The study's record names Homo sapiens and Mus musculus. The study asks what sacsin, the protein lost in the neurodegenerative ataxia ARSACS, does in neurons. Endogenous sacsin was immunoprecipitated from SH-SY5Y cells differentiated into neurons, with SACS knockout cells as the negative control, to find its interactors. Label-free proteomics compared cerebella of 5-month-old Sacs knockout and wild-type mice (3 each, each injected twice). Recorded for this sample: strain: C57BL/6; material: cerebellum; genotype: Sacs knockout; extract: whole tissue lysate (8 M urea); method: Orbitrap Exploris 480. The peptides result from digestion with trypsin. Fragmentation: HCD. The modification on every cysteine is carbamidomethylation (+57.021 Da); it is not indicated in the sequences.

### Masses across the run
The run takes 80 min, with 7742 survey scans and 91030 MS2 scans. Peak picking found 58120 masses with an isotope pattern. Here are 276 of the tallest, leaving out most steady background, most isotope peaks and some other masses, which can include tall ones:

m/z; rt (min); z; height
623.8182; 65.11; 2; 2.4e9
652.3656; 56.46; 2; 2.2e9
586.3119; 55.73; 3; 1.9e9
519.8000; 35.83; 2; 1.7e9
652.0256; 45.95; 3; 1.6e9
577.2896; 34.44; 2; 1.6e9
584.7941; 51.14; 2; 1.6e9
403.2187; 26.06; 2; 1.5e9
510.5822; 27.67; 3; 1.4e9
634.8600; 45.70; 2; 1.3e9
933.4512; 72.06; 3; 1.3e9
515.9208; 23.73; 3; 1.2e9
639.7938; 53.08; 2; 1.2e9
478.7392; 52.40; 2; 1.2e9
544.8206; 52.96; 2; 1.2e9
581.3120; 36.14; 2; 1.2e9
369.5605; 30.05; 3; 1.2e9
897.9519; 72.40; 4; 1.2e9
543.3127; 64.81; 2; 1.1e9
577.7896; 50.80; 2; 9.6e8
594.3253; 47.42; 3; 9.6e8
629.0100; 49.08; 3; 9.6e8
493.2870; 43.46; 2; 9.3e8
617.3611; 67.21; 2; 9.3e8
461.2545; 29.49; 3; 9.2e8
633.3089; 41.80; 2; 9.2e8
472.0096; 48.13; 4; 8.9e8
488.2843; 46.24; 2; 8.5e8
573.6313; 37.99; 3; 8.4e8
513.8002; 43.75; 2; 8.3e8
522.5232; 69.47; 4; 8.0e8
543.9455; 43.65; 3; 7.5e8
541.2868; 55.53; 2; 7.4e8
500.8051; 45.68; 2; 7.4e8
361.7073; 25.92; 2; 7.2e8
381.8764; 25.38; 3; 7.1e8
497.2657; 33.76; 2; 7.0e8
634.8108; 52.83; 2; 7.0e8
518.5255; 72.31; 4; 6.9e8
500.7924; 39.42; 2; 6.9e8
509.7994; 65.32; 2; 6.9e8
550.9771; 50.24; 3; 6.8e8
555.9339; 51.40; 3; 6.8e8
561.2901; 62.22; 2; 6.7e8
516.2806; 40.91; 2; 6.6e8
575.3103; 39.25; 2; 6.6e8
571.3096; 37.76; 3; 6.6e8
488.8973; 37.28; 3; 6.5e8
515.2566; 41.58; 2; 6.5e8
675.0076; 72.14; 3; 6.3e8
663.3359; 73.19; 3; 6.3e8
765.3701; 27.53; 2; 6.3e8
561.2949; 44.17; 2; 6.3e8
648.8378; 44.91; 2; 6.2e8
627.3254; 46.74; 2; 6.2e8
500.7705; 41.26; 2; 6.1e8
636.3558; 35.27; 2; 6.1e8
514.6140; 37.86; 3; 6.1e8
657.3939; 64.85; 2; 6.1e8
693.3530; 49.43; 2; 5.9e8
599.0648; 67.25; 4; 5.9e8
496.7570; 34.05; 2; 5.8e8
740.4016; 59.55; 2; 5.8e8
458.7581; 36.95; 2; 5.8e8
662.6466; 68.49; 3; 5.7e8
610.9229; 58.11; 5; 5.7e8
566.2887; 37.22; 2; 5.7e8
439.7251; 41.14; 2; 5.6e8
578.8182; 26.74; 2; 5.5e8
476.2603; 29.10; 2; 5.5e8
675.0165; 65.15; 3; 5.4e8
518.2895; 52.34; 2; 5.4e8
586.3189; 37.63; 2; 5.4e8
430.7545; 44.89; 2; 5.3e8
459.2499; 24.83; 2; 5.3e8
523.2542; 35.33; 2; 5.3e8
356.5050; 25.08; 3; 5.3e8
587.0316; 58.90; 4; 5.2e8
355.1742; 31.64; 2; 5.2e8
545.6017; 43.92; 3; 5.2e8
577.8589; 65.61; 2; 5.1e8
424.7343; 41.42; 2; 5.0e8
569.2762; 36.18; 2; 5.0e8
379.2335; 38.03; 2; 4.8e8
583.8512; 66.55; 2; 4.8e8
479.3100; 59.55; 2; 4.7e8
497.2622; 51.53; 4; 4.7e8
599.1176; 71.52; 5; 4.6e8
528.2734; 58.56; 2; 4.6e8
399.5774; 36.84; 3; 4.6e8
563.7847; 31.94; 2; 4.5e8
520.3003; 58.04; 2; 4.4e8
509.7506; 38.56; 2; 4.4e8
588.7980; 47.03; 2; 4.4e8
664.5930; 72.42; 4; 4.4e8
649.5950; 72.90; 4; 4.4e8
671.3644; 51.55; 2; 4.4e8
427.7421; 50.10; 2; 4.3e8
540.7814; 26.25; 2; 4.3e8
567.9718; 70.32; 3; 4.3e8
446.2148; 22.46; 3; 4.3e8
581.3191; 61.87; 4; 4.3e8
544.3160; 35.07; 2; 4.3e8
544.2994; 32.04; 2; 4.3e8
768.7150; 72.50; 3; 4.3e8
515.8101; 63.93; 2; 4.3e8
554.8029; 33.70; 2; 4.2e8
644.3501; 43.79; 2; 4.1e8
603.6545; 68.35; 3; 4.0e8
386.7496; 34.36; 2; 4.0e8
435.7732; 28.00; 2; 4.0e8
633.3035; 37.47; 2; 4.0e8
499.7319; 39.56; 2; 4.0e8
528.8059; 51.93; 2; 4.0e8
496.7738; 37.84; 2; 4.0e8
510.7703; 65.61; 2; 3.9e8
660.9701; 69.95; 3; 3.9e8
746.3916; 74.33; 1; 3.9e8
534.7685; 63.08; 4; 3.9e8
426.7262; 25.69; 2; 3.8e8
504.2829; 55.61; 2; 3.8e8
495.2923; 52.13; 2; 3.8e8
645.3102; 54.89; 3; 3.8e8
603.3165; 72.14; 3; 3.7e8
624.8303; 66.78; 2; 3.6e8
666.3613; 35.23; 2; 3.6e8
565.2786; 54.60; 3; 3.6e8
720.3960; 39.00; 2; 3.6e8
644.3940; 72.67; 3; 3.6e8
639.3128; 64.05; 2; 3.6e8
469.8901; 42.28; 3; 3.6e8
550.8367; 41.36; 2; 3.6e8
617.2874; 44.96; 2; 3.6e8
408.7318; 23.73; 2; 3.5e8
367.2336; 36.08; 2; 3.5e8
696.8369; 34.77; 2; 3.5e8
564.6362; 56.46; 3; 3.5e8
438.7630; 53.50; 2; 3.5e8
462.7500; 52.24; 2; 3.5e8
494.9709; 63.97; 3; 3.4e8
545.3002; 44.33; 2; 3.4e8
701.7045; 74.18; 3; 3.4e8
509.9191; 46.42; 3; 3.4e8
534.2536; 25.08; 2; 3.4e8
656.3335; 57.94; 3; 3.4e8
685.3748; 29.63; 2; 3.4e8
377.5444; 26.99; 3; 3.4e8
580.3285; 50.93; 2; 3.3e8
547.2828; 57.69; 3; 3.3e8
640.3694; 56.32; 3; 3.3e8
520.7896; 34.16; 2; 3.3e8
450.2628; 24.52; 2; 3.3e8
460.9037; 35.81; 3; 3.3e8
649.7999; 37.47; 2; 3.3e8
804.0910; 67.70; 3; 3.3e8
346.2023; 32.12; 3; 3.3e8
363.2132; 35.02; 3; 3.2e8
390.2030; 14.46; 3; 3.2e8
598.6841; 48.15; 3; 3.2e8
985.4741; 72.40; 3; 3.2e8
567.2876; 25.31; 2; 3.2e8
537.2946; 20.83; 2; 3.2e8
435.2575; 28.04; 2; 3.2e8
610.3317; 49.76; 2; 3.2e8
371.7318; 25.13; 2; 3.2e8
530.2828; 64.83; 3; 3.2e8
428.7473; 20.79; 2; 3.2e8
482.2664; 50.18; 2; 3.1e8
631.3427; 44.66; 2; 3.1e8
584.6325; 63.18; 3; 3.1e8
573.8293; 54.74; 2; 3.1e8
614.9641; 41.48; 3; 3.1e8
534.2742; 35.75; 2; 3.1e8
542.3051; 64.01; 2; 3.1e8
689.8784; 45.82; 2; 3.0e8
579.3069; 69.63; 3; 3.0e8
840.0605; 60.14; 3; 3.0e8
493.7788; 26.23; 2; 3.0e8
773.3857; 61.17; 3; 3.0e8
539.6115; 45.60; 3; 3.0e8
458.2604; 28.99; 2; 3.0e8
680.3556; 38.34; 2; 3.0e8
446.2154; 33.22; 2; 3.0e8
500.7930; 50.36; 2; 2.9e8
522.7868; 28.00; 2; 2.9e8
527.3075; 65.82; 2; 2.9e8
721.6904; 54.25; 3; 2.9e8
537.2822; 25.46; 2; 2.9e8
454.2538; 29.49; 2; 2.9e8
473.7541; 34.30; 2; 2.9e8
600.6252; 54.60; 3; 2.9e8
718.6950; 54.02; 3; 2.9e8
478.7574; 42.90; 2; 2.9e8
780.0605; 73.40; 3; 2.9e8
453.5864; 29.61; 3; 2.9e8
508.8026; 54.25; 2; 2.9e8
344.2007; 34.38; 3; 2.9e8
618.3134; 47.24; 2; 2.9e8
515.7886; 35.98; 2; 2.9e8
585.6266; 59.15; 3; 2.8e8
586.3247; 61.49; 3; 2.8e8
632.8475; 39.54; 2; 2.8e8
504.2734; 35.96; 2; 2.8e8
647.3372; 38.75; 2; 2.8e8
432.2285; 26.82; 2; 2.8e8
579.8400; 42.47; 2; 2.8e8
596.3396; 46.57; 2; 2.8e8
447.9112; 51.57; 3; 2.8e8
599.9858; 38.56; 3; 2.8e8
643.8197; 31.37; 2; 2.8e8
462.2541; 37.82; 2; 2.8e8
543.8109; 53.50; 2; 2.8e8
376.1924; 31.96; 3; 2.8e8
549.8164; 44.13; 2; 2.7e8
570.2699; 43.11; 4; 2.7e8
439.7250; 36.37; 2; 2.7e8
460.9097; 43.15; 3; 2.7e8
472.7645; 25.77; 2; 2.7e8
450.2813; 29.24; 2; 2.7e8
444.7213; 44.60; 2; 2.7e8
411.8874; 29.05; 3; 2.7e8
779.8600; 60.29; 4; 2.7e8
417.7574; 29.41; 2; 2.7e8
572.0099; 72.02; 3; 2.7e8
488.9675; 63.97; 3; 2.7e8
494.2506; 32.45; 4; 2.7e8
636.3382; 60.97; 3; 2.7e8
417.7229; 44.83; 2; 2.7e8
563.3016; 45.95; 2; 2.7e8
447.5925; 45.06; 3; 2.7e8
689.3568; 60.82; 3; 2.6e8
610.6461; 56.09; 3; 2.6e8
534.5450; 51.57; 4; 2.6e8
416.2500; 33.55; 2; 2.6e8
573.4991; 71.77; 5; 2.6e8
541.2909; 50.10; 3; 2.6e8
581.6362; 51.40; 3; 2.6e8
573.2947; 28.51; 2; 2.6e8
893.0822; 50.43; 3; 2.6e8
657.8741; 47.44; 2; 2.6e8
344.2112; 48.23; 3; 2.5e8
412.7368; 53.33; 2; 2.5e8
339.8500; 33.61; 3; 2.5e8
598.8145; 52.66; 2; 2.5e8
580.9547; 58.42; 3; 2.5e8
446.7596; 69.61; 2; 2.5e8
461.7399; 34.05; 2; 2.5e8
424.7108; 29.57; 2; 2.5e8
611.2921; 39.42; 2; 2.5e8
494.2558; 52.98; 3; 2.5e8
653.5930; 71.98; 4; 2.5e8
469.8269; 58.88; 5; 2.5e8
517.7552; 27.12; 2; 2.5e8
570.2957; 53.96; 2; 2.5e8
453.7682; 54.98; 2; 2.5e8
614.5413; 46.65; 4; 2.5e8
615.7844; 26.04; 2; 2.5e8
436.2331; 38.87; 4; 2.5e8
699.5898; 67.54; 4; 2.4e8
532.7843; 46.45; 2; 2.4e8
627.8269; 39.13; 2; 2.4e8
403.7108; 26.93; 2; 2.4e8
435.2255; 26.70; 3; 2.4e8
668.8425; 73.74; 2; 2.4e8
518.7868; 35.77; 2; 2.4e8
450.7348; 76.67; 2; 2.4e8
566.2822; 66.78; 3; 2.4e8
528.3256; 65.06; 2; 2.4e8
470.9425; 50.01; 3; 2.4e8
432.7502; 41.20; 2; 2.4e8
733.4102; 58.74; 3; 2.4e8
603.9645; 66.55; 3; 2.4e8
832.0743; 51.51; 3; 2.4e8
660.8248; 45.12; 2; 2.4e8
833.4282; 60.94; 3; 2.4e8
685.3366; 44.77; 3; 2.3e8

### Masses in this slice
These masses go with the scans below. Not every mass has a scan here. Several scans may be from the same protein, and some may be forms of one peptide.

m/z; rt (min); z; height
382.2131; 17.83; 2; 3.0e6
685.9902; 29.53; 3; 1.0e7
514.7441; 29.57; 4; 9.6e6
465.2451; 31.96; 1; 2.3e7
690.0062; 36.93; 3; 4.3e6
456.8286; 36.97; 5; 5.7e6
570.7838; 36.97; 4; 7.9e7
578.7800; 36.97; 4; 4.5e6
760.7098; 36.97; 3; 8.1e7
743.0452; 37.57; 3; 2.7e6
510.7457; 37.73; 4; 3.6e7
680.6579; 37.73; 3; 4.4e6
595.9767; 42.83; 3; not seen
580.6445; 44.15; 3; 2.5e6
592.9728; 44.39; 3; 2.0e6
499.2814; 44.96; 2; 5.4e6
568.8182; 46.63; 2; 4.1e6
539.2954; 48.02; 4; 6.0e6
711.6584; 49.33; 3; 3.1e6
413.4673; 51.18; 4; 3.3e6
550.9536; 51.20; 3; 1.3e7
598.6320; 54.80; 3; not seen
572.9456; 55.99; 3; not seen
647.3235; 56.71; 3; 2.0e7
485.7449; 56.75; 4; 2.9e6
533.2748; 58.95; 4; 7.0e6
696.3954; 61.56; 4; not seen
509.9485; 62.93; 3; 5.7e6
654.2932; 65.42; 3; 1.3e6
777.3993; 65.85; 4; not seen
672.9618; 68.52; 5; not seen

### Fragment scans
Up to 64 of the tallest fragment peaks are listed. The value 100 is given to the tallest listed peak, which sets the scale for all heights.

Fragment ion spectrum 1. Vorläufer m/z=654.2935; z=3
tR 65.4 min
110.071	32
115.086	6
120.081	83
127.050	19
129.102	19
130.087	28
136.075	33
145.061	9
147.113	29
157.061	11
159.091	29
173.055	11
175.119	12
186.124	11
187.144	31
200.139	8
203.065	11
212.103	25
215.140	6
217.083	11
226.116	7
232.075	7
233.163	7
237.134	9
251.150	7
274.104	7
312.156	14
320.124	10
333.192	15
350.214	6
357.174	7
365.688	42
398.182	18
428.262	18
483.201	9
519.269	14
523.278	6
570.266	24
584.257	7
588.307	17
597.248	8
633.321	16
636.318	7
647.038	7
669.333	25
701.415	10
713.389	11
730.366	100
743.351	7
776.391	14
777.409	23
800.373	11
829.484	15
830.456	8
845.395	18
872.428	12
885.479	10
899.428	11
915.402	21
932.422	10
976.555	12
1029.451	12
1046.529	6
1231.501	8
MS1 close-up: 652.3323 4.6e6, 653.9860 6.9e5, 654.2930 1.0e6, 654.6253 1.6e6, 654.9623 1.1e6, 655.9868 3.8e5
Top candidate: GDFIHVMDNSDPNWWK (99%)
Fragment ions:
730.366  y5
120.081  immonium F
365.688  y5^2
110.071  immonium H
159.091  immonium W
147.113  y1
130.087  y1-NH3
212.103  int(PN)
669.333  b6
570.266  b5
915.402  b8
129.102  y1-H2O
398.182  int(PNW)
845.395  y6
633.321  y4
333.192  y2
519.269  y3
1029.451  b9
173.055  b2
203.065  int(SD)
800.373  b7
320.124  b3
932.422  y7
237.134  int(HV)
483.201  int(HVMD)
145.061  a2
1231.501  b11
357.174  y5-NH3^2
251.150  int(IH)

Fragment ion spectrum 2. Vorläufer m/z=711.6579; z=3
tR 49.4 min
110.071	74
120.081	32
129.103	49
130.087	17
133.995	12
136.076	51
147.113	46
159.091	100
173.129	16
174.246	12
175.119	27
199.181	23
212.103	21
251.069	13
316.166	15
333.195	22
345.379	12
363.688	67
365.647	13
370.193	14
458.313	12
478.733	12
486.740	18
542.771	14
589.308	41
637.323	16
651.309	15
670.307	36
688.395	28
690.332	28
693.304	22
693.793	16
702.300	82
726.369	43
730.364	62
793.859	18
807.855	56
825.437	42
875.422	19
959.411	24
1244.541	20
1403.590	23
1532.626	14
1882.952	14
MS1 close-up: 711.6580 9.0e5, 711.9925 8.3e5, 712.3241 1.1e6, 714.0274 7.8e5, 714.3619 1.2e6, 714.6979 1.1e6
Compared with scan 1, the neutral mass is about 172.09 Da heavier. Shared peaks include that scan's y1, y2 and y5. Moved by the same mass: that scan's b11 to 1403.590 (b12 here).
Top candidate: RGDFIHVM(ox)DNSDPNWWK (99%)
Fragment ions:
159.091  immonium W
702.300  b12^2
110.071  immonium H
363.688  b6^2
730.364  y5
807.855  b14^2
129.103  y1-H2O
147.113  y1
726.369  b6
825.437  b7
589.308  b5
120.081  immonium F
1403.590  b12
693.304  b12-H2O^2
333.195  y2
212.103  int(PN)
1244.541  y10-CH4SO
486.740  b8^2
130.087  y1-NH3
693.793  b12-NH3^2
316.166  y2-NH3

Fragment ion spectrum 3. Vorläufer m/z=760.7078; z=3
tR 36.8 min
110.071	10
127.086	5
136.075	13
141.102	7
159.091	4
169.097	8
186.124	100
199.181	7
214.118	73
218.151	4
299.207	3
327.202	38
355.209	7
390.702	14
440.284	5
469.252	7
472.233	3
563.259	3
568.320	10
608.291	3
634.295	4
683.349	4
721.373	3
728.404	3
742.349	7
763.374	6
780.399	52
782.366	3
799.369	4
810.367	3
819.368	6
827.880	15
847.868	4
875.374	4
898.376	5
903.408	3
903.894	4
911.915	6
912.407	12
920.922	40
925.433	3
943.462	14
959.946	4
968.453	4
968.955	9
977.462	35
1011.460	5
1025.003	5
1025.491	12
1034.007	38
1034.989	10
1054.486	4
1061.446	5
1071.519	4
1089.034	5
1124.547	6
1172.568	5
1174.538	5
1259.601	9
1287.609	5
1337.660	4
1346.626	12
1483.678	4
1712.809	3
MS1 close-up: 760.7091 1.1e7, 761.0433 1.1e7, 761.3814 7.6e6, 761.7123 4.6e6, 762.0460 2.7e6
Top candidate: NVIIWGNHSSTQYPDVNHAK (99%)
Fragment ions:
186.124  a2
214.118  b2
780.399  y7
920.922  y16^2
1034.007  y18^2
327.202  b3
977.462  y17^2
827.880  y15^2
390.702  y7^2
943.462  y8
136.075  immonium Y
912.407  y16-NH3^2
1346.626  y12
1025.491  y18-NH3^2
110.071  immonium H
568.320  y5
1259.601  y11
968.955  y17-NH3^2
355.209  y3
742.349  y13^2
469.252  y4
911.915  y16-H2O^2
819.368  y15-NH3^2
763.374  y7-NH3
440.284  b4
1025.003  y18-H2O^2
1172.568  y10
159.091  immonium W
1054.486  y9-NH3
1071.519  y9
968.453  y17-H2O^2
683.349  y6
1337.660  b12
1483.678  y13
634.295  int(PDVNHA)
799.369  y14^2
218.151  y2
472.233  y8^2
563.259  int(PDVNH)
299.207  a3
1712.809  b15

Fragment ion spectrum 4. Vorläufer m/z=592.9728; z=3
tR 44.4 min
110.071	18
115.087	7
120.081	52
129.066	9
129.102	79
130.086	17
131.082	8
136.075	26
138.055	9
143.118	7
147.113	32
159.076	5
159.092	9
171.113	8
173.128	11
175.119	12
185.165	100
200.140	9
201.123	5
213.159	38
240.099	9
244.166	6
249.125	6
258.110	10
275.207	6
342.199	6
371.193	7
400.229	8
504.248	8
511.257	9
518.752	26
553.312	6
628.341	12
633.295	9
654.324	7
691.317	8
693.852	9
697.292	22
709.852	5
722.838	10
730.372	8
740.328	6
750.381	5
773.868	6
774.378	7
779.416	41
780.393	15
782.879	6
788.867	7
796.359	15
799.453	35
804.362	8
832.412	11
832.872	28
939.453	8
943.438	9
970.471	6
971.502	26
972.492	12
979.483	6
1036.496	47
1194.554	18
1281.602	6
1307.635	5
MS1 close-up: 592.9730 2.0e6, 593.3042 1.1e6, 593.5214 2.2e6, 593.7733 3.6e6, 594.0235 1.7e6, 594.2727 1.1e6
Top candidate: VIEQLGTPCPEFMKK (99%)
Fragment ions:
185.165  a2
129.102  y1-H2O
120.081  immonium F
1036.496  y8
779.416  y6
213.159  b2
147.113  y1
518.752  y8^2
1194.554  y10
130.086  y1-NH3
258.110  int(EQ)
240.099  int(EQ-H2O)
939.453  y7
171.113  int(LG)
131.082  int(GT-CO)
371.193  int(IEQ)
654.324  y11^2
143.118  int(LG-CO)
774.378  y13-NH3^2
342.199  b3
275.207  y2
773.868  y13-H2O^2
782.879  y13^2
553.312  y4
1307.635  y11
709.852  y12-NH3^2
159.076  int(GT)

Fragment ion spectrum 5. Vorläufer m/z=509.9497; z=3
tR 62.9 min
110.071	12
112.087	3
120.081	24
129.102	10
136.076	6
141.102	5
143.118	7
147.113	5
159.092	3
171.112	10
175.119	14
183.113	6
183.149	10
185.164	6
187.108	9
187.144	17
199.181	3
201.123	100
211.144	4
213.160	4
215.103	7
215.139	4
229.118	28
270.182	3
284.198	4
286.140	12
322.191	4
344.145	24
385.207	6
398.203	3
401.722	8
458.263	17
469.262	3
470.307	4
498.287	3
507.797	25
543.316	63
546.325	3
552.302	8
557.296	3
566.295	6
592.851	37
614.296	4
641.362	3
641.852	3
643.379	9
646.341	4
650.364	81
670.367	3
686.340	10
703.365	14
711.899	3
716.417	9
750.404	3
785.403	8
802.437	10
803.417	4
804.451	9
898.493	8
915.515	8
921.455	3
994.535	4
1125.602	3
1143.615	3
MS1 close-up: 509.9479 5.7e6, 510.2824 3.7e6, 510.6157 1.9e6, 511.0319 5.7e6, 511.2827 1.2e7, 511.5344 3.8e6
Top candidate: DLDVAVLVGSMPRR (99%)
Fragment ions:
201.123  a2
650.364  y12^2
543.316  y10^2
592.851  y11^2
229.118  b2
507.797  y9^2
344.145  b3
458.263  y8^2
703.365  y6
175.119  y1
286.140  int(DVA)
802.437  y7
686.340  y6-NH3
171.112  int(VA)
187.108  int(DV-CO)
401.722  y7^2
898.493  y8-NH3
915.515  y8
785.403  y7-NH3
143.118  int(VA-CO)
215.103  int(DV)
185.164  int(VL-CO)
385.207  int(DVAV)
213.160  int(VL)
646.341  y5
284.198  int(AVL)
270.182  int(VAV)
641.362  y12-H2O^2
112.087  immonium R-NH3
641.852  y12-NH3^2

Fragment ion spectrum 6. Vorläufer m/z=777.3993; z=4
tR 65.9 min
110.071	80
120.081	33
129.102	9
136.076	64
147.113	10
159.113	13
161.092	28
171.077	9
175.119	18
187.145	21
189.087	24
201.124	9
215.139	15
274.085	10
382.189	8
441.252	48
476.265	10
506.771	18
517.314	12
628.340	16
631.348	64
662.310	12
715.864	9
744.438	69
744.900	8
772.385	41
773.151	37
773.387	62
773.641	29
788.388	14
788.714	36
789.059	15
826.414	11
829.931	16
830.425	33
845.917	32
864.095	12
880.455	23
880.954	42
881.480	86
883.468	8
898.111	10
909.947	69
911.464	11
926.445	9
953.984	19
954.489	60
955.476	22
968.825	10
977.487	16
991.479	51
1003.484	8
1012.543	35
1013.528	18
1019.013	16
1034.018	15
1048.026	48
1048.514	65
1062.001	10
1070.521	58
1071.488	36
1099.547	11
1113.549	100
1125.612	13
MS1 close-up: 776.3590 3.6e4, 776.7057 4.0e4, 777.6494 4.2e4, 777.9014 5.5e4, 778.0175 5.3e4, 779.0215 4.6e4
Top candidate: SVTQRWERGEISNFQYLMHLNTLAGR (90%)
Fragment ions:
1113.549  b18^2
881.480  y8
110.071  immonium H
744.438  y7
909.947  b15^2
136.076  immonium Y
631.348  y6
991.479  b16^2
441.252  y8^2
1048.026  b17^2
772.385  b13^2
773.151  prec-NH3^4
1012.543  y9
830.425  y14-H2O^2
120.081  immonium F
845.917  b14^2
187.145  int(TL-CO)
175.119  y1
506.771  y9^2
215.139  int(TL)
788.388  b19^3
1125.612  y10
159.113  a2
517.314  y5
864.095  b21^3
201.124  int(VT)
382.189  int(LMH)

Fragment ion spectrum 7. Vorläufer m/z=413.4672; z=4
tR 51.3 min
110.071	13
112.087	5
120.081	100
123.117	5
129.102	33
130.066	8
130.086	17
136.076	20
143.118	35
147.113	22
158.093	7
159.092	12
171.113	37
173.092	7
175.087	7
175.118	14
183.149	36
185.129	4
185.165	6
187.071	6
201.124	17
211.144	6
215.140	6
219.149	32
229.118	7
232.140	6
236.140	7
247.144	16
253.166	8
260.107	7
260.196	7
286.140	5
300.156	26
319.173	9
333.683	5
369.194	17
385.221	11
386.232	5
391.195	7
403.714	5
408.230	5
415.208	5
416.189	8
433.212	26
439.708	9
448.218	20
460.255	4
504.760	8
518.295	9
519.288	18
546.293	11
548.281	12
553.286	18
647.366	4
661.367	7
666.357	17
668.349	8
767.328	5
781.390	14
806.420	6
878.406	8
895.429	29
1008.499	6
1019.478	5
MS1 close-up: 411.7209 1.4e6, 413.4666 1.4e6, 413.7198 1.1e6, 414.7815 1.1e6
Top candidate: FVEGLPINDFSREK (99%)
Fragment ions:
120.081  immonium F
171.113  int(GL)
183.149  int(LP-CO)
143.118  int(GL-CO)
129.102  y1-H2O
219.149  a2
895.429  y7
300.156  int(EGL)
433.212  b4
147.113  y1
448.218  y7^2
553.286  y9^2
519.288  y4
201.124  int(VE-CO)
666.357  y5
130.086  y1-NH3
369.194  y9^3
247.144  b2
781.390  y6
546.293  b5
518.295  a5
439.708  y7-NH3^2
504.760  y8^2
878.406  y7-NH3
130.066  y2-NH3^2
229.118  int(VE)
391.195  y6^2
187.071  int(EG)
211.144  int(LP)
286.140  int(VEG)
333.683  y5^2
112.087  immonium R-NH3

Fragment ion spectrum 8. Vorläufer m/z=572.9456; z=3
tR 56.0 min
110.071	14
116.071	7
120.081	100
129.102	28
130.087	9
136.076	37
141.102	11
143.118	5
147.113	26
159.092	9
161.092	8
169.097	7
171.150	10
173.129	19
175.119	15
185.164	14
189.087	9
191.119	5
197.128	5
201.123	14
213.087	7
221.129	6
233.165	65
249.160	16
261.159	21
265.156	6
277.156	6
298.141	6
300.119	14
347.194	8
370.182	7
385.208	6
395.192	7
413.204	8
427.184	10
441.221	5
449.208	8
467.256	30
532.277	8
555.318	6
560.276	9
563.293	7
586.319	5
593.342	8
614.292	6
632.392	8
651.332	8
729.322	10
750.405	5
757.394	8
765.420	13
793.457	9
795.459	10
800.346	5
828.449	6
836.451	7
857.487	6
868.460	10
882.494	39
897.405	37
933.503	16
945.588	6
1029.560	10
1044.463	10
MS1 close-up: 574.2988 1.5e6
Top candidate: LFPDSLFPADSEHNK (99%)
Fragment ions:
120.081  immonium F
233.165  a2
897.405  y8
129.102  y1-H2O
147.113  y1
261.159  b2
110.071  immonium H
300.119  int(PDS)
1044.463  y9
729.322  y6
130.087  y1-NH3
560.276  b5
413.204  int(PDSL)
449.208  y8^2
532.277  a5
614.292  y5
800.346  y7
Likely interfering peptide: LFSYTSIALK (2+), giving y6 632.392, y7 795.459, y8 882.494, y9 1029.560

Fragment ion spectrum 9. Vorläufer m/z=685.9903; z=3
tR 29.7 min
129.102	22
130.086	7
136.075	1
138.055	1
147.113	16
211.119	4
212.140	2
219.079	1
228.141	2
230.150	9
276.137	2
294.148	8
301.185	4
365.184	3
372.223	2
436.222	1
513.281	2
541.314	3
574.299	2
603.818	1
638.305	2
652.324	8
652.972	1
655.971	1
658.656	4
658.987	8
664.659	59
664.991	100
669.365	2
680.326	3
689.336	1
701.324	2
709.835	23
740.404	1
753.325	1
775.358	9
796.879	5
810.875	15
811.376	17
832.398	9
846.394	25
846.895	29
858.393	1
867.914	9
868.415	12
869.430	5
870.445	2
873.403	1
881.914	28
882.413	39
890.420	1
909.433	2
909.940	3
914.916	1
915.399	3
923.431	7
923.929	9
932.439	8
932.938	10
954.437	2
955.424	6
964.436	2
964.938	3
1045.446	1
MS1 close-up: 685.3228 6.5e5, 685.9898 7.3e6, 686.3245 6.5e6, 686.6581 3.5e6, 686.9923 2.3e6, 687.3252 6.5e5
Top candidate: ARLAEQAERYDDMAAAM(ox)K (99%)
Fragment ions:
664.991  prec-CH4SO^3+i
664.659  prec-CH4SO^3
882.413  b16^2+i
846.895  b15^2+i
881.914  b16^2
846.394  b15^2
709.835  b12^2
129.102  y1-H2O
811.376  b14^2+i
147.113  y1
810.875  b14^2
230.150  y2-CH4SO
775.358  b13^2
294.148  y2
652.324  b11^2
130.086  y1-NH3
955.424  b17^2
301.185  y3-CH4SO
211.119  b2-NH3
365.184  y3
680.326  prec-NH3^3
541.314  b5
638.305  y6
701.324  b12-NH3^2
513.281  b9^2
228.141  b2
276.137  y2-H2O
372.223  y4-CH4SO
574.299  y6-CH4SO
669.365  b6
136.075  immonium Y
873.403  b16-NH3^2
753.325  y7
914.916  y16^2
740.404  b7
436.222  y4

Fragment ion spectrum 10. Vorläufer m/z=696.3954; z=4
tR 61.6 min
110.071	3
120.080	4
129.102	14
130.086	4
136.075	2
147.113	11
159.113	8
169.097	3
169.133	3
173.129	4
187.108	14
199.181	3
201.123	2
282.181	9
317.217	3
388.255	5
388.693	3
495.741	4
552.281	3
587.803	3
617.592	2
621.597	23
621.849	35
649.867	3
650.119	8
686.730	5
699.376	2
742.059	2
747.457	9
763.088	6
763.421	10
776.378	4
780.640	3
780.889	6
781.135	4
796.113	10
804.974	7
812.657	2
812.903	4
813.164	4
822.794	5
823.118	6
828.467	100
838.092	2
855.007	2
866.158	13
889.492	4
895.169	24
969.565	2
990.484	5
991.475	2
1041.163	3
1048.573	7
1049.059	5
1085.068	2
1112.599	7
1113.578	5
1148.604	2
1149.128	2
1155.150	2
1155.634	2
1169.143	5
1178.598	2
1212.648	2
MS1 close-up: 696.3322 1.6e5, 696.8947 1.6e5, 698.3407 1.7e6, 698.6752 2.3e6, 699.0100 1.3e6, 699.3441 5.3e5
Top candidate: VSLPVNDRGHVDIALARPLIEEAGLK (90%)
Fragment ions:
828.467  y23^3
621.849  y23^4+i
895.169  y25^3
621.597  y23^4
129.102  y1-H2O
187.108  b2
866.158  y24^3
147.113  y1
796.113  y22^3
763.421  y21^3+i
282.181  b3-H2O
747.457  y14^2
159.113  y3^2
650.119  y24^4+i
804.974  y15^2
763.088  y21^3
388.255  y4
822.794  b23^3
686.730  y19^3
130.086  y1-NH3
173.129  int(SL-CO)
649.867  y24^4
317.217  y3
169.097  b2-H2O
110.071  immonium H
201.123  int(SL)
969.565  y9

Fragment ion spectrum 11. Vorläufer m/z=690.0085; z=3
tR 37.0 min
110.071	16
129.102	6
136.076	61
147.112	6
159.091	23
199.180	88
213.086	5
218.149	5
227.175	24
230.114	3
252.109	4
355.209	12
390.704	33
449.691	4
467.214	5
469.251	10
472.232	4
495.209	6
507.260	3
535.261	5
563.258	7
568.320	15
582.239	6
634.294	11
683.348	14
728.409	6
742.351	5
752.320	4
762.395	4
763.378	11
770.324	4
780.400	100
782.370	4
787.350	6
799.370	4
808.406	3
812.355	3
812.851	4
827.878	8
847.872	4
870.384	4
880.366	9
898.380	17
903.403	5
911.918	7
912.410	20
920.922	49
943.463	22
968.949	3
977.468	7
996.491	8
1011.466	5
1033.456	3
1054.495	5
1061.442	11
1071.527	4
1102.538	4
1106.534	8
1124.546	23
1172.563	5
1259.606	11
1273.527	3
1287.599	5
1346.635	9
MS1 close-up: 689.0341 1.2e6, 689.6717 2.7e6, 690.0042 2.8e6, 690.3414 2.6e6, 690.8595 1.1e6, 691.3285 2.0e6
Top candidate: WGNHSSTQYPDVNHAKVK (80%) or something unlisted (20%)
Fragment ions:
136.076  immonium Y
159.091  immonium W
898.380  b8
110.071  immonium H
634.294  int(PDVNHA)
1061.442  b9
880.366  b8-H2O
911.918  b16^2
563.258  int(PDVNH)
495.209  b4
582.239  b5
147.112  y1
129.102  y1-H2O
903.403  b16-NH3^2
467.214  a4
847.872  b15^2
870.384  a8
770.324  b7
812.851  b14^2+i
752.320  b7-H2O
449.691  b8^2
1273.527  b11
812.355  b14^2

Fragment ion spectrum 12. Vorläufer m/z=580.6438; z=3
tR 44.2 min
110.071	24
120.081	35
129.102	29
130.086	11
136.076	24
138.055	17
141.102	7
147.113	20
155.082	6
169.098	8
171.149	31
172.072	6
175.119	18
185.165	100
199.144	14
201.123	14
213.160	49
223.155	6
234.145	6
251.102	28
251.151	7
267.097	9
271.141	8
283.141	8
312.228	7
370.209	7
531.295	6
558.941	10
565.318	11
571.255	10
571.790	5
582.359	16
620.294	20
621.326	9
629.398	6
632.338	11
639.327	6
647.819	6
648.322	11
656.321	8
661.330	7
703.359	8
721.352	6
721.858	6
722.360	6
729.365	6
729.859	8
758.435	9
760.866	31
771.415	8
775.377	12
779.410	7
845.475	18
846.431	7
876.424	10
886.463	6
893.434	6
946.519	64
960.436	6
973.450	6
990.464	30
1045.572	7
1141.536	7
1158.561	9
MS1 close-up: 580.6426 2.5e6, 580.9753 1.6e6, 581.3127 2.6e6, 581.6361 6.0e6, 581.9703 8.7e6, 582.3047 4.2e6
Top candidate: VIVVGNPANTNCLT(-h2o)ASK (85%) or something unlisted (15%)
Fragment ions:
185.165  a2
213.160  b2
990.464  y9
129.102  y1-H2O
147.113  y1
582.359  b6
775.377  y7
130.086  y1-NH3
876.424  y8
1158.561  y11
271.141  int(VGN)
283.141  int(NPA)
370.209  y4-H2O
1141.536  y11-NH3
312.228  b3
251.151  y5^2
661.330  y6
973.450  y9-NH3
234.145  y2

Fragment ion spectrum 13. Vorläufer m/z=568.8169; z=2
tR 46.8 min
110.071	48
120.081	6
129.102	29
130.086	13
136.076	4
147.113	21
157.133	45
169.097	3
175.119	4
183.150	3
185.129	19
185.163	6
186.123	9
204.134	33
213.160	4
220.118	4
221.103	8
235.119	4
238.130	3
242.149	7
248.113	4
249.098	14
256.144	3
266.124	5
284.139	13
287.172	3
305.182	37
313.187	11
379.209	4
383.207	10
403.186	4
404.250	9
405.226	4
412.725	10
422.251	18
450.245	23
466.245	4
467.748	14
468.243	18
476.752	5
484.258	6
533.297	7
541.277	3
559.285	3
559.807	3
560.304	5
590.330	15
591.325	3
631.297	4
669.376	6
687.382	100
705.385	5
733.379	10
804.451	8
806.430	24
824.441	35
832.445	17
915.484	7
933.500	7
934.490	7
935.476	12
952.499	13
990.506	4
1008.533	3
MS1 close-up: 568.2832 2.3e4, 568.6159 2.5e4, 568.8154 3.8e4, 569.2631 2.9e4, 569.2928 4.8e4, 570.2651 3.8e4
Top candidate: ALQKYEKEK (95%)
Fragment ions:
157.133  a2
824.441  y6
129.102  y1-H2O
806.430  y6-H2O
147.113  y1
185.129  b2
468.243  y7-NH3^2
467.748  y7-H2O^2
130.086  y1-NH3
952.499  y7
935.476  y7-NH3
313.187  b3
412.725  y6^2
733.379  b6
404.250  y3
533.297  y4
934.490  y7-H2O
560.304  prec-NH3^2
476.752  y7^2
705.385  a6
990.506  b8
136.076  immonium Y
559.807  prec-H2O^2

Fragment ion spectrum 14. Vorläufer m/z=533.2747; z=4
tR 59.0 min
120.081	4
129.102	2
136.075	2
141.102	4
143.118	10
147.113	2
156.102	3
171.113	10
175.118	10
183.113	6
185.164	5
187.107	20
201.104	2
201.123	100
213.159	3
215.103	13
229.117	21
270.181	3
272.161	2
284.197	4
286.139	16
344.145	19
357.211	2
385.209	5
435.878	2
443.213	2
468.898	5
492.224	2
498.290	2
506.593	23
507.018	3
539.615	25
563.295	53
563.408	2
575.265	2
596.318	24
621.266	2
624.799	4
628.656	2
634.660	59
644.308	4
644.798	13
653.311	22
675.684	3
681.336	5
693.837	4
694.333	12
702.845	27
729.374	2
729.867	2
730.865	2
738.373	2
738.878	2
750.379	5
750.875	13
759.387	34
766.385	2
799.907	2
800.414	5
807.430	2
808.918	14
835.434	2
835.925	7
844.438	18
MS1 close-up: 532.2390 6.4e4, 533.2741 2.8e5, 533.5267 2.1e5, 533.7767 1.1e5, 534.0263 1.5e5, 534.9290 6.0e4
Against scan 5, the neutral mass is about 602.24 Da heavier. The peaks in common include scan 5's b2, b3 and y1. Moved by the same mass, divided by the ion's charge: that scan's y7^2 to 702.845 (y12^2 here), y8^2 to 759.387 (y13^2 here), y9^2 to 808.918 (y14^2 here), y10^2 to 844.438 (y15^2 here).
Top candidate: DLDVAVLVGSMPRREGMER (99%)
Fragment ions:
201.123  a2
634.660  y17^3
563.295  y15^3
759.387  y13^2
702.845  y12^2
539.615  y14^3
596.318  y16^3
506.593  y13^3
653.311  y11^2
229.117  b2
187.107  int(DV-CO)
344.145  b3
844.438  y15^2
286.139  int(DVA)
808.918  y14^2
750.875  y13-NH3^2
644.798  y11-NH3^2
215.103  int(DV)
694.333  y12-NH3^2
171.113  int(VA)
175.118  y1
143.118  int(VA-CO)
835.925  y15-NH3^2
468.898  y12^3
385.209  int(DVAV)
800.414  y14-NH3^2
750.379  y13-H2O^2
185.164  int(VL-CO)
693.837  y12-H2O^2
284.197  int(AVL)
624.799  y10^2
644.308  y11-H2O^2
270.181  int(VAV)
213.159  int(VL)
443.213  b4
435.878  y11^3
835.434  y15-H2O^2
799.907  y14-H2O^2
492.224  y4
357.211  int(LVGS)
621.266  y5

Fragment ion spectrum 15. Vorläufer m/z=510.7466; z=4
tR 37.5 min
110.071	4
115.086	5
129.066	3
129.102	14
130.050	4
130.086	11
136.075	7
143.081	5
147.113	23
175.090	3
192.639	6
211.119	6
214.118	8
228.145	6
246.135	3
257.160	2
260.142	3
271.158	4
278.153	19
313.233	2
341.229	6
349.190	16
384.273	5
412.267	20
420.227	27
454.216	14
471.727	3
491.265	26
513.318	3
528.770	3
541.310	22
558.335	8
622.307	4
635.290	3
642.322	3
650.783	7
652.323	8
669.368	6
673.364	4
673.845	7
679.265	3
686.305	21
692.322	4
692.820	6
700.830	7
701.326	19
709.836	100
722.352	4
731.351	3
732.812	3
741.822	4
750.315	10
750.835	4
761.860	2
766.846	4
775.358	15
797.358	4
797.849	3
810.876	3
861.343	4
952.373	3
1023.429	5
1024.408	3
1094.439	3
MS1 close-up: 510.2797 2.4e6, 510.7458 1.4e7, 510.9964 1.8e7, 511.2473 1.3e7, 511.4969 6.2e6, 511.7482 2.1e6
Against scan 9, this peptide measures about 15.99 Da lighter. Shared peaks include that scan's b2, b5, b6, b11^2, b12^2, b13^2, b14^2 and y1. Shifted by that mass: scan 9's y2 to 278.153, y3 to 349.190, y4 to 420.227, y6 to 622.307.
Top candidate: ARLAEQAERYDDMAAAMK (99%)
Fragment ions:
709.836  b12^2
420.227  y4
491.265  y5
147.113  y1
541.310  b5
686.305  y12^2
412.267  b4
278.153  y2
701.326  b12-NH3^2
349.190  y3
775.358  b13^2
129.102  y1-H2O
130.086  y1-NH3
652.323  b11^2
214.118  int(AAA)
650.783  y11^2
700.830  b12-H2O^2
136.075  immonium Y
211.119  b2-NH3
341.229  b3
669.368  b6
228.145  b2
143.081  int(AA)
115.086  int(AA-CO)
384.273  a4
271.158  b5^2
766.846  b13-NH3^2
741.822  y13-NH3^2
622.307  y6
260.142  y2-H2O
810.876  b14^2
246.135  y5^2
313.233  a3

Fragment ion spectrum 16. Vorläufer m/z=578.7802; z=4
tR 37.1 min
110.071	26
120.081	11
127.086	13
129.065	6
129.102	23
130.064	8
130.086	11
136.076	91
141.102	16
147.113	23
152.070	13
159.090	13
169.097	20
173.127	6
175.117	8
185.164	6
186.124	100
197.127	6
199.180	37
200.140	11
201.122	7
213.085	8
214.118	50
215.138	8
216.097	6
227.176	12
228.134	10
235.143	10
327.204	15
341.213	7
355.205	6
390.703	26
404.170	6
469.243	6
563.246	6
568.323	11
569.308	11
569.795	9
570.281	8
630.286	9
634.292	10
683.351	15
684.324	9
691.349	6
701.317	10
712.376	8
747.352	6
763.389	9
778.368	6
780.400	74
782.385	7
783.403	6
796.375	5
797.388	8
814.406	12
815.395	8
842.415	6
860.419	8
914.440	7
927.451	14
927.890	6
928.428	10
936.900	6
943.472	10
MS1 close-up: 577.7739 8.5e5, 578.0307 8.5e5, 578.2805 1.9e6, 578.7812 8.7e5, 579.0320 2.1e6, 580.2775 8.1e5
Compared with scan 3, the neutral mass is about 31.99 Da heavier. The peaks in common include that scan's b3, y3, y4, y5, y6, y7, y7^2 and y8. Moved by the same mass, divided by the ion's charge: scan 3's y16^2 to 936.900.
Top candidate: NVIIW(diox)GNHSSTQYPDVNHAK (75%) or something unlisted (25%)
Fragment ions:
186.124  a2
136.076  immonium Y
780.400  y7
214.118  b2
199.180  int(II-CO)
110.071  immonium H
390.703  y7^2
129.102  y1-H2O
147.113  y1
327.204  b3
683.351  y6
159.090  immonium W
227.176  int(II)
200.140  y2-H2O
130.086  y1-NH3
568.323  y5
943.472  y8
634.292  int(PDVNHA)
213.085  int(PD)
815.395  b14^2
201.122  y2-NH3
936.900  y16^2
469.243  y4
355.205  y3

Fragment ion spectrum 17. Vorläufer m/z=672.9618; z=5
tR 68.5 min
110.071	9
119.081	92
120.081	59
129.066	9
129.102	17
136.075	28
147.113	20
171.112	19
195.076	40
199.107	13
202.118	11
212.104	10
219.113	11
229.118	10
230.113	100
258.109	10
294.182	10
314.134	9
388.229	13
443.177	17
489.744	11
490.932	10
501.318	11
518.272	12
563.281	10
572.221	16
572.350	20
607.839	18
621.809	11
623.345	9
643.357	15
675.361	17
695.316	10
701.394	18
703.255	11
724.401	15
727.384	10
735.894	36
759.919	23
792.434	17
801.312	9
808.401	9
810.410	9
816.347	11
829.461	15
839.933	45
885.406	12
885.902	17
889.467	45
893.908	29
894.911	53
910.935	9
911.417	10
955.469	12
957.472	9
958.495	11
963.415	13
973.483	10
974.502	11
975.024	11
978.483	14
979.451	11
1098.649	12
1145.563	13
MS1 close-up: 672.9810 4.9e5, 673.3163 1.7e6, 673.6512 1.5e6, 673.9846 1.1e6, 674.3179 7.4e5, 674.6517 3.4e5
Top candidate: RYQNLKPIGSGAQGIVCAAYDAVLDRNVAIK (90%)
Fragment ions:
839.933  y15^2
889.467  y16^2
735.894  b14^2
136.075  immonium Y
759.919  y14^2
147.113  y1
607.839  b11^2
129.102  y1-H2O
792.434  b15^2
675.361  b5
724.401  y13^2
643.357  b12^2
1098.649  y10
490.932  b14^3
727.384  b14-NH3^2

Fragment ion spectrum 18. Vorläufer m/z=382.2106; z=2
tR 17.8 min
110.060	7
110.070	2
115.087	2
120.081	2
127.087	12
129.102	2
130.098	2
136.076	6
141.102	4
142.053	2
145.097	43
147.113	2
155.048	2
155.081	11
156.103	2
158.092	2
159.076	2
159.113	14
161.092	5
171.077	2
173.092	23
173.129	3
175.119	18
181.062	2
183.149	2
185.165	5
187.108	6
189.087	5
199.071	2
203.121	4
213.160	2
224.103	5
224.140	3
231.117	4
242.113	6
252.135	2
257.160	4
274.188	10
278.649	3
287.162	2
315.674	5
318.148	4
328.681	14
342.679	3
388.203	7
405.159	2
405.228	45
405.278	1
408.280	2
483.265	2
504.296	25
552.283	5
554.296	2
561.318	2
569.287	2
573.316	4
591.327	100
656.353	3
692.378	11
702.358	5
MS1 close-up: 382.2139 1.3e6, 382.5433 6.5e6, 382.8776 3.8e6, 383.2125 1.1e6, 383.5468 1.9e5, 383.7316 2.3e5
Top candidate: ATSVMVR (99%)
Fragment ions:
591.327  y5
405.228  y3
145.097  a2
504.296  y4
173.092  b2
175.119  y1
159.113  int(SV-CO)
692.378  y6
155.081  b2-H2O
274.188  y2
388.203  y3-NH3
187.108  int(SV)
242.113  b3-H2O
189.087  int(TS)
161.092  int(TS-CO)
318.148  int(SVM)
203.121  int(VM-CO)
231.117  int(VM)
573.316  y5-H2O
257.160  y2-NH3
158.092  y1-NH3
287.162  y5-H2O^2
171.077  int(TS-H2O)

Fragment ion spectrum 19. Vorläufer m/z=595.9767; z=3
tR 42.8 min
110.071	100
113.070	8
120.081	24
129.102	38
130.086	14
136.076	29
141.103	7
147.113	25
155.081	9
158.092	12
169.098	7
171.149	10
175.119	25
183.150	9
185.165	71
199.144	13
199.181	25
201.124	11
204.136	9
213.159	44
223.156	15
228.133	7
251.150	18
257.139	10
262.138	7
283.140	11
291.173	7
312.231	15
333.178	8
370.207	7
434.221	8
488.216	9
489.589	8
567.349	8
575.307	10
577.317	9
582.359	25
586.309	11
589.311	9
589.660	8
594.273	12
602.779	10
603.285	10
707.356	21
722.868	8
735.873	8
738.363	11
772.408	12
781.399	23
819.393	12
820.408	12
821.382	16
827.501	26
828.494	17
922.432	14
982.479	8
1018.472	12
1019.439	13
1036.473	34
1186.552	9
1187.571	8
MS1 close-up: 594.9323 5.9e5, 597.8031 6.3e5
Compared with scan 12, this peptide measures about 46.00 Da heavier. Recurring here: scan 12's b2, b3, b6 and y1. Moved by the same mass: that scan's y7 to 821.382, y8 to 922.432, y9 to 1036.473.
Top candidate: VIVVGNPANTNCLTAS(fo)K (90%)
Fragment ions:
185.165  a2
213.159  b2
129.102  y1-H2O
1036.473  y9
147.113  y1
582.359  b6
821.382  y7
312.231  b3
922.432  y8
130.086  y1-NH3
1019.439  y9-NH3
1018.472  y9-H2O
594.273  y11-NH3^2
283.140  int(NPA)
603.285  y11^2+i
602.779  y11^2
1186.552  y11-H2O
333.178  y3
434.221  y4
370.207  int(VVGN)
262.138  y2

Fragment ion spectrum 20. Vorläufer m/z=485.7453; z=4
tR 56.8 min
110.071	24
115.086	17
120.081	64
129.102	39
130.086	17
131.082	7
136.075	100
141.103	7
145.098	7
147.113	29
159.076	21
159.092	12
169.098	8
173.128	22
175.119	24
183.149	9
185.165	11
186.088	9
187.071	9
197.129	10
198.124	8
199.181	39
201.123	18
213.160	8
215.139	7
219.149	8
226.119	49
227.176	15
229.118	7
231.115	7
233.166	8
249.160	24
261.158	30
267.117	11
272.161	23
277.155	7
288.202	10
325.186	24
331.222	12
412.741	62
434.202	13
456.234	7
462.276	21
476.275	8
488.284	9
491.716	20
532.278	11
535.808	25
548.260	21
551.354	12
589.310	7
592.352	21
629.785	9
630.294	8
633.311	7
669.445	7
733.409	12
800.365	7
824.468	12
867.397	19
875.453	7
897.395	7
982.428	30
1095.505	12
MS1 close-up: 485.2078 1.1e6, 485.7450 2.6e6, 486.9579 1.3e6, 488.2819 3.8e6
Top candidate: LLPQVMYLDGYDRDNK (99%)
Fragment ions:
136.075  immonium Y
199.181  a2
129.102  y1-H2O
261.158  y2
982.428  y8
147.113  y1
325.186  int(PQV)
548.260  y9^2
491.716  y8^2
867.397  y7
130.086  y1-NH3
227.176  b2
434.202  y7^2
1095.505  y9
551.354  b5
532.278  y4
629.785  y10^2
630.294  y5-NH3
800.365  y13-NH3^2
131.082  y2^2

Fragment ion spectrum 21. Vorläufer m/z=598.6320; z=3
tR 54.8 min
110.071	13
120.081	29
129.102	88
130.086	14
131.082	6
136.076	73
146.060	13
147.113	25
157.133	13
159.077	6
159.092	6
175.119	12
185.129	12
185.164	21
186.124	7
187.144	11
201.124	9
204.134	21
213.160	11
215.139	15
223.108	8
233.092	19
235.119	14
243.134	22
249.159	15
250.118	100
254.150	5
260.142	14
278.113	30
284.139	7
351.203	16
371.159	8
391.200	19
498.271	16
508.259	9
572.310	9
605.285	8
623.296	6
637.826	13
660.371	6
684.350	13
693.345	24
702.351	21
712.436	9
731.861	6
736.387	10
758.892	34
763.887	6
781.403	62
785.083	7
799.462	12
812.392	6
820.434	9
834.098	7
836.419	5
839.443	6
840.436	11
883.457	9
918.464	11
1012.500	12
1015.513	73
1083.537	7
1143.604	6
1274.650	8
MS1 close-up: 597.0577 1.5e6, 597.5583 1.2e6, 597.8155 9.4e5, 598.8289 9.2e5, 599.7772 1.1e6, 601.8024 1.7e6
Top candidate: NYIEMKPHPWFFGK (99%)
Fragment ions:
250.118  a2
129.102  y1-H2O
136.076  immonium Y
1015.513  y8
781.403  y6
758.892  y12^2
278.113  b2
120.081  immonium F
147.113  y1
693.345  y11-H2O^2
243.134  int(IE)
204.134  y2
702.351  y11^2
391.200  b3
351.203  y3
498.271  y4
215.139  int(IE-CO)
130.086  y1-NH3
235.119  int(PH)
260.142  int(MK)
637.826  y10^2
110.071  immonium H
684.350  y5
918.464  y7
572.310  y9^2
508.259  y8^2
1274.650  y10
186.124  y2-H2O
284.139  int(PW)
1143.604  y9
812.392  int(PHPWFF)
159.092  immonium W

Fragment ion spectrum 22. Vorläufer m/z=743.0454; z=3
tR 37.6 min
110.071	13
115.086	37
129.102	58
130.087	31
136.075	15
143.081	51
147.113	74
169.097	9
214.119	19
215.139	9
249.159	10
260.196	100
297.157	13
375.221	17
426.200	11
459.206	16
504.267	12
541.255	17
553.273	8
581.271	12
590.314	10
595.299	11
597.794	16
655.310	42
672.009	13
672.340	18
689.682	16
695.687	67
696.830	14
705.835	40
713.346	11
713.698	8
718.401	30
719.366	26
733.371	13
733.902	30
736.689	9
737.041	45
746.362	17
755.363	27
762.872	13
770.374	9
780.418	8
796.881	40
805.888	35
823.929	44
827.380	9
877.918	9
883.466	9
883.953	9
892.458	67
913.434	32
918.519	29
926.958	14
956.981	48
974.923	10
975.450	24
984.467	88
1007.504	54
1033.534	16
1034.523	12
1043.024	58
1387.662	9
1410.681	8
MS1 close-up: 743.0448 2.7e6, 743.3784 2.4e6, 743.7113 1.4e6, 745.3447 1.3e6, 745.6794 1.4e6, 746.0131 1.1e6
Top candidate: AAATEHSQRELDTVTLEDIK (99%)
Fragment ions:
260.196  y2
984.467  b18^2
147.113  y1
892.458  y15^2
695.687  y18^3
1043.024  y18^2
129.102  y1-H2O
1007.504  y17^2
143.081  b2
956.981  y16^2
737.041  prec-H2O^3
823.929  y14^2
655.310  b12^2
796.881  b15-H2O^2
705.835  b13^2
115.086  a2
805.888  b15^2
130.087  y1-NH3
718.401  y6
918.519  y8
755.363  b14^2
719.366  y19^3
975.450  b18-H2O^2
214.119  b3
672.340  y17^3+i
375.221  y3
541.255  b10^2
746.362  b14-H2O^2
459.206  int(ELDT)
597.794  b11^2
1033.534  y9
926.958  b17^2
696.830  b13-H2O^2
110.071  immonium H
672.009  y17^3
297.157  b4-H2O
1034.523  y18-NH3^2
581.271  b6
504.267  y4
426.200  b5-H2O
215.139  int(TL)
883.953  y15-NH3^2
883.466  y15-H2O^2
780.418  y13^2
1410.681  b13
553.273  a6

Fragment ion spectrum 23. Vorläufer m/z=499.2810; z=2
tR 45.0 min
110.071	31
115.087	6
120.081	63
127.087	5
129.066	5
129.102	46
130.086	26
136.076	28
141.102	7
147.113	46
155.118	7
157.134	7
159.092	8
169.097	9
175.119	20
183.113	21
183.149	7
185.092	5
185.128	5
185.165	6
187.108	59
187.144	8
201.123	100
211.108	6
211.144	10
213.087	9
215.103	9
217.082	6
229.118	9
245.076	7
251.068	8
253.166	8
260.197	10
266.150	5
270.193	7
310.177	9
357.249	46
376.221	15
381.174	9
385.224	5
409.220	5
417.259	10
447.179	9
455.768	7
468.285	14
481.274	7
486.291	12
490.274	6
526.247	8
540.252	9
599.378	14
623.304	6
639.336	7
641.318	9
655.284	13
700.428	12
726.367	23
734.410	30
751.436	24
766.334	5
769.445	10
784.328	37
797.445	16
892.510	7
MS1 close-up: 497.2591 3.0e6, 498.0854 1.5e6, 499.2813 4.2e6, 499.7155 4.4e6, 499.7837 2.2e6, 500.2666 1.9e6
Top candidate: DLS(-h2o)TIEPLK (60%) or DIS(-h2o)TLEPLK (25%) or DLST(-h2o)IEPLK (5%)
Fragment ions, assuming the first:
201.123  a2
129.102  y1-H2O
147.113  y1
357.249  y3
130.086  y1-NH3
751.436  y7-H2O
376.221  y7-H2O^2
599.378  y5
468.285  y4-H2O
700.428  y6
486.291  y4
769.445  y7
260.197  y2
229.118  b2
381.174  b4-H2O
641.318  b6
490.274  prec-H2O^2
211.108  b2-H2O
623.304  b6-H2O
385.224  y7^2

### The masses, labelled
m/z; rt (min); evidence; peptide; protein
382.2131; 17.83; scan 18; ATSVMVR; Hdhd2
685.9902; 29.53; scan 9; ARLAEQAERYDDMAAAM(ox)K; Ywhag
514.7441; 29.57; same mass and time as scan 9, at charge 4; ARLAEQAERYDDMAAAM(ox)K; Ywhag
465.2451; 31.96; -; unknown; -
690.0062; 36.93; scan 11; WGNHSSTQYPDVNHAKVK (uncertain); Mdh1, if the peptide is right
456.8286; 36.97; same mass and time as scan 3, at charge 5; NVIIWGNHSSTQYPDVNHAK; Mdh1
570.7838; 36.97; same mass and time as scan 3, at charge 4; NVIIWGNHSSTQYPDVNHAK; Mdh1
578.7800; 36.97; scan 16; NVIIW(diox)GNHSSTQYPDVNHAK (uncertain); Mdh1, if the peptide is right
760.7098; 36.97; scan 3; NVIIWGNHSSTQYPDVNHAK; Mdh1
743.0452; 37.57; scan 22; AAATEHSQRELDTVTLEDIK; Psmd3
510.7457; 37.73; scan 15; ARLAEQAERYDDMAAAMK; Ywhag
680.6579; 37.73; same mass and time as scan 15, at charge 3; ARLAEQAERYDDMAAAMK; Ywhag
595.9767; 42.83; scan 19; VIVVGNPANTNCLTAS(fo)K; Mdh1
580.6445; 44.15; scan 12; VIVVGNPANTNCLT(-h2o)ASK; Mdh1
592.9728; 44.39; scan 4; VIEQLGTPCPEFMKK; Mapk10 (or a close relative)
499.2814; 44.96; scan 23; DLS(-h2o)TIEPLK (site uncertain); Anp32a (or a close relative)
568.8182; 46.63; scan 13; ALQKYEKEK; Cct5
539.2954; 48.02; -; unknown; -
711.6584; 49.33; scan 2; RGDFIHVM(ox)DNSDPNWWK; Grb2
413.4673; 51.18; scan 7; FVEGLPINDFSREK; Mdh1
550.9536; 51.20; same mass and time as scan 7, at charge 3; FVEGLPINDFSREK; Mdh1
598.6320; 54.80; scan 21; NYIEMKPHPWFFGK; Grb2
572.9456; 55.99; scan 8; LFPDSLFPADSEHNK; Mapk10
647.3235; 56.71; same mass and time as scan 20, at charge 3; LLPQVMYLDGYDRDNK; Anp32a
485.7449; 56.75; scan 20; LLPQVMYLDGYDRDNK; Anp32a
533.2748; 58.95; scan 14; DLDVAVLVGSMPRREGMER; Mdh1
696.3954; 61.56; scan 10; VSLPVNDRGHVDIALARPLIEEAGLK; Wdfy3
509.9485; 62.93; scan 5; DLDVAVLVGSMPRR; Mdh1
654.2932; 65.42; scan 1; GDFIHVMDNSDPNWWK; Grb2
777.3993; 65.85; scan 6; SVTQRWERGEISNFQYLMHLNTLAGR; Wdfy3
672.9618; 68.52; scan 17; RYQNLKPIGSGAQGIVCAAYDAVLDRNVAIK; Mapk10

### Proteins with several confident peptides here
- Scans 1, 2 and 21: 3 peptides of Growth factor receptor-bound protein 2 (Grb2, Q60631). These scans cover residues 51-64 and 179-195 of its 217 residues.
- Scans 3, 5, 7, 12, 14 and 19: 5 peptides of Malate dehydrogenase, cytoplasmic (Mdh1, P14152). These scans cover residues 80-98, 126-142, 180-199 and 299-312 of its 334 residues. Scans 11 and 16 may belong here too.
- Scans 4, 8 and 17: 3 peptides of Mitogen-activated protein kinase 10 (Mapk10, Q61831). These scans cover residues 63-93, 275-289 and 312-326 of its 464 residues. 1 of the peptides could also come from a close relative.
- Scans 6 and 10: 2 peptides of WD repeat and FYVE domain-containing protein 3 (Wdfy3, Q6VNB8). These scans cover residues 2220-2245 and 2675-2700 of its 3508 residues.
- Scans 20 and 23: 2 peptides of Acidic leucine-rich nuclear phosphoprotein 32 family member A (Anp32a, O35381). These scans cover residues 102-110 and 138-153 of its 247 residues. 1 of the peptides could also come from a close relative.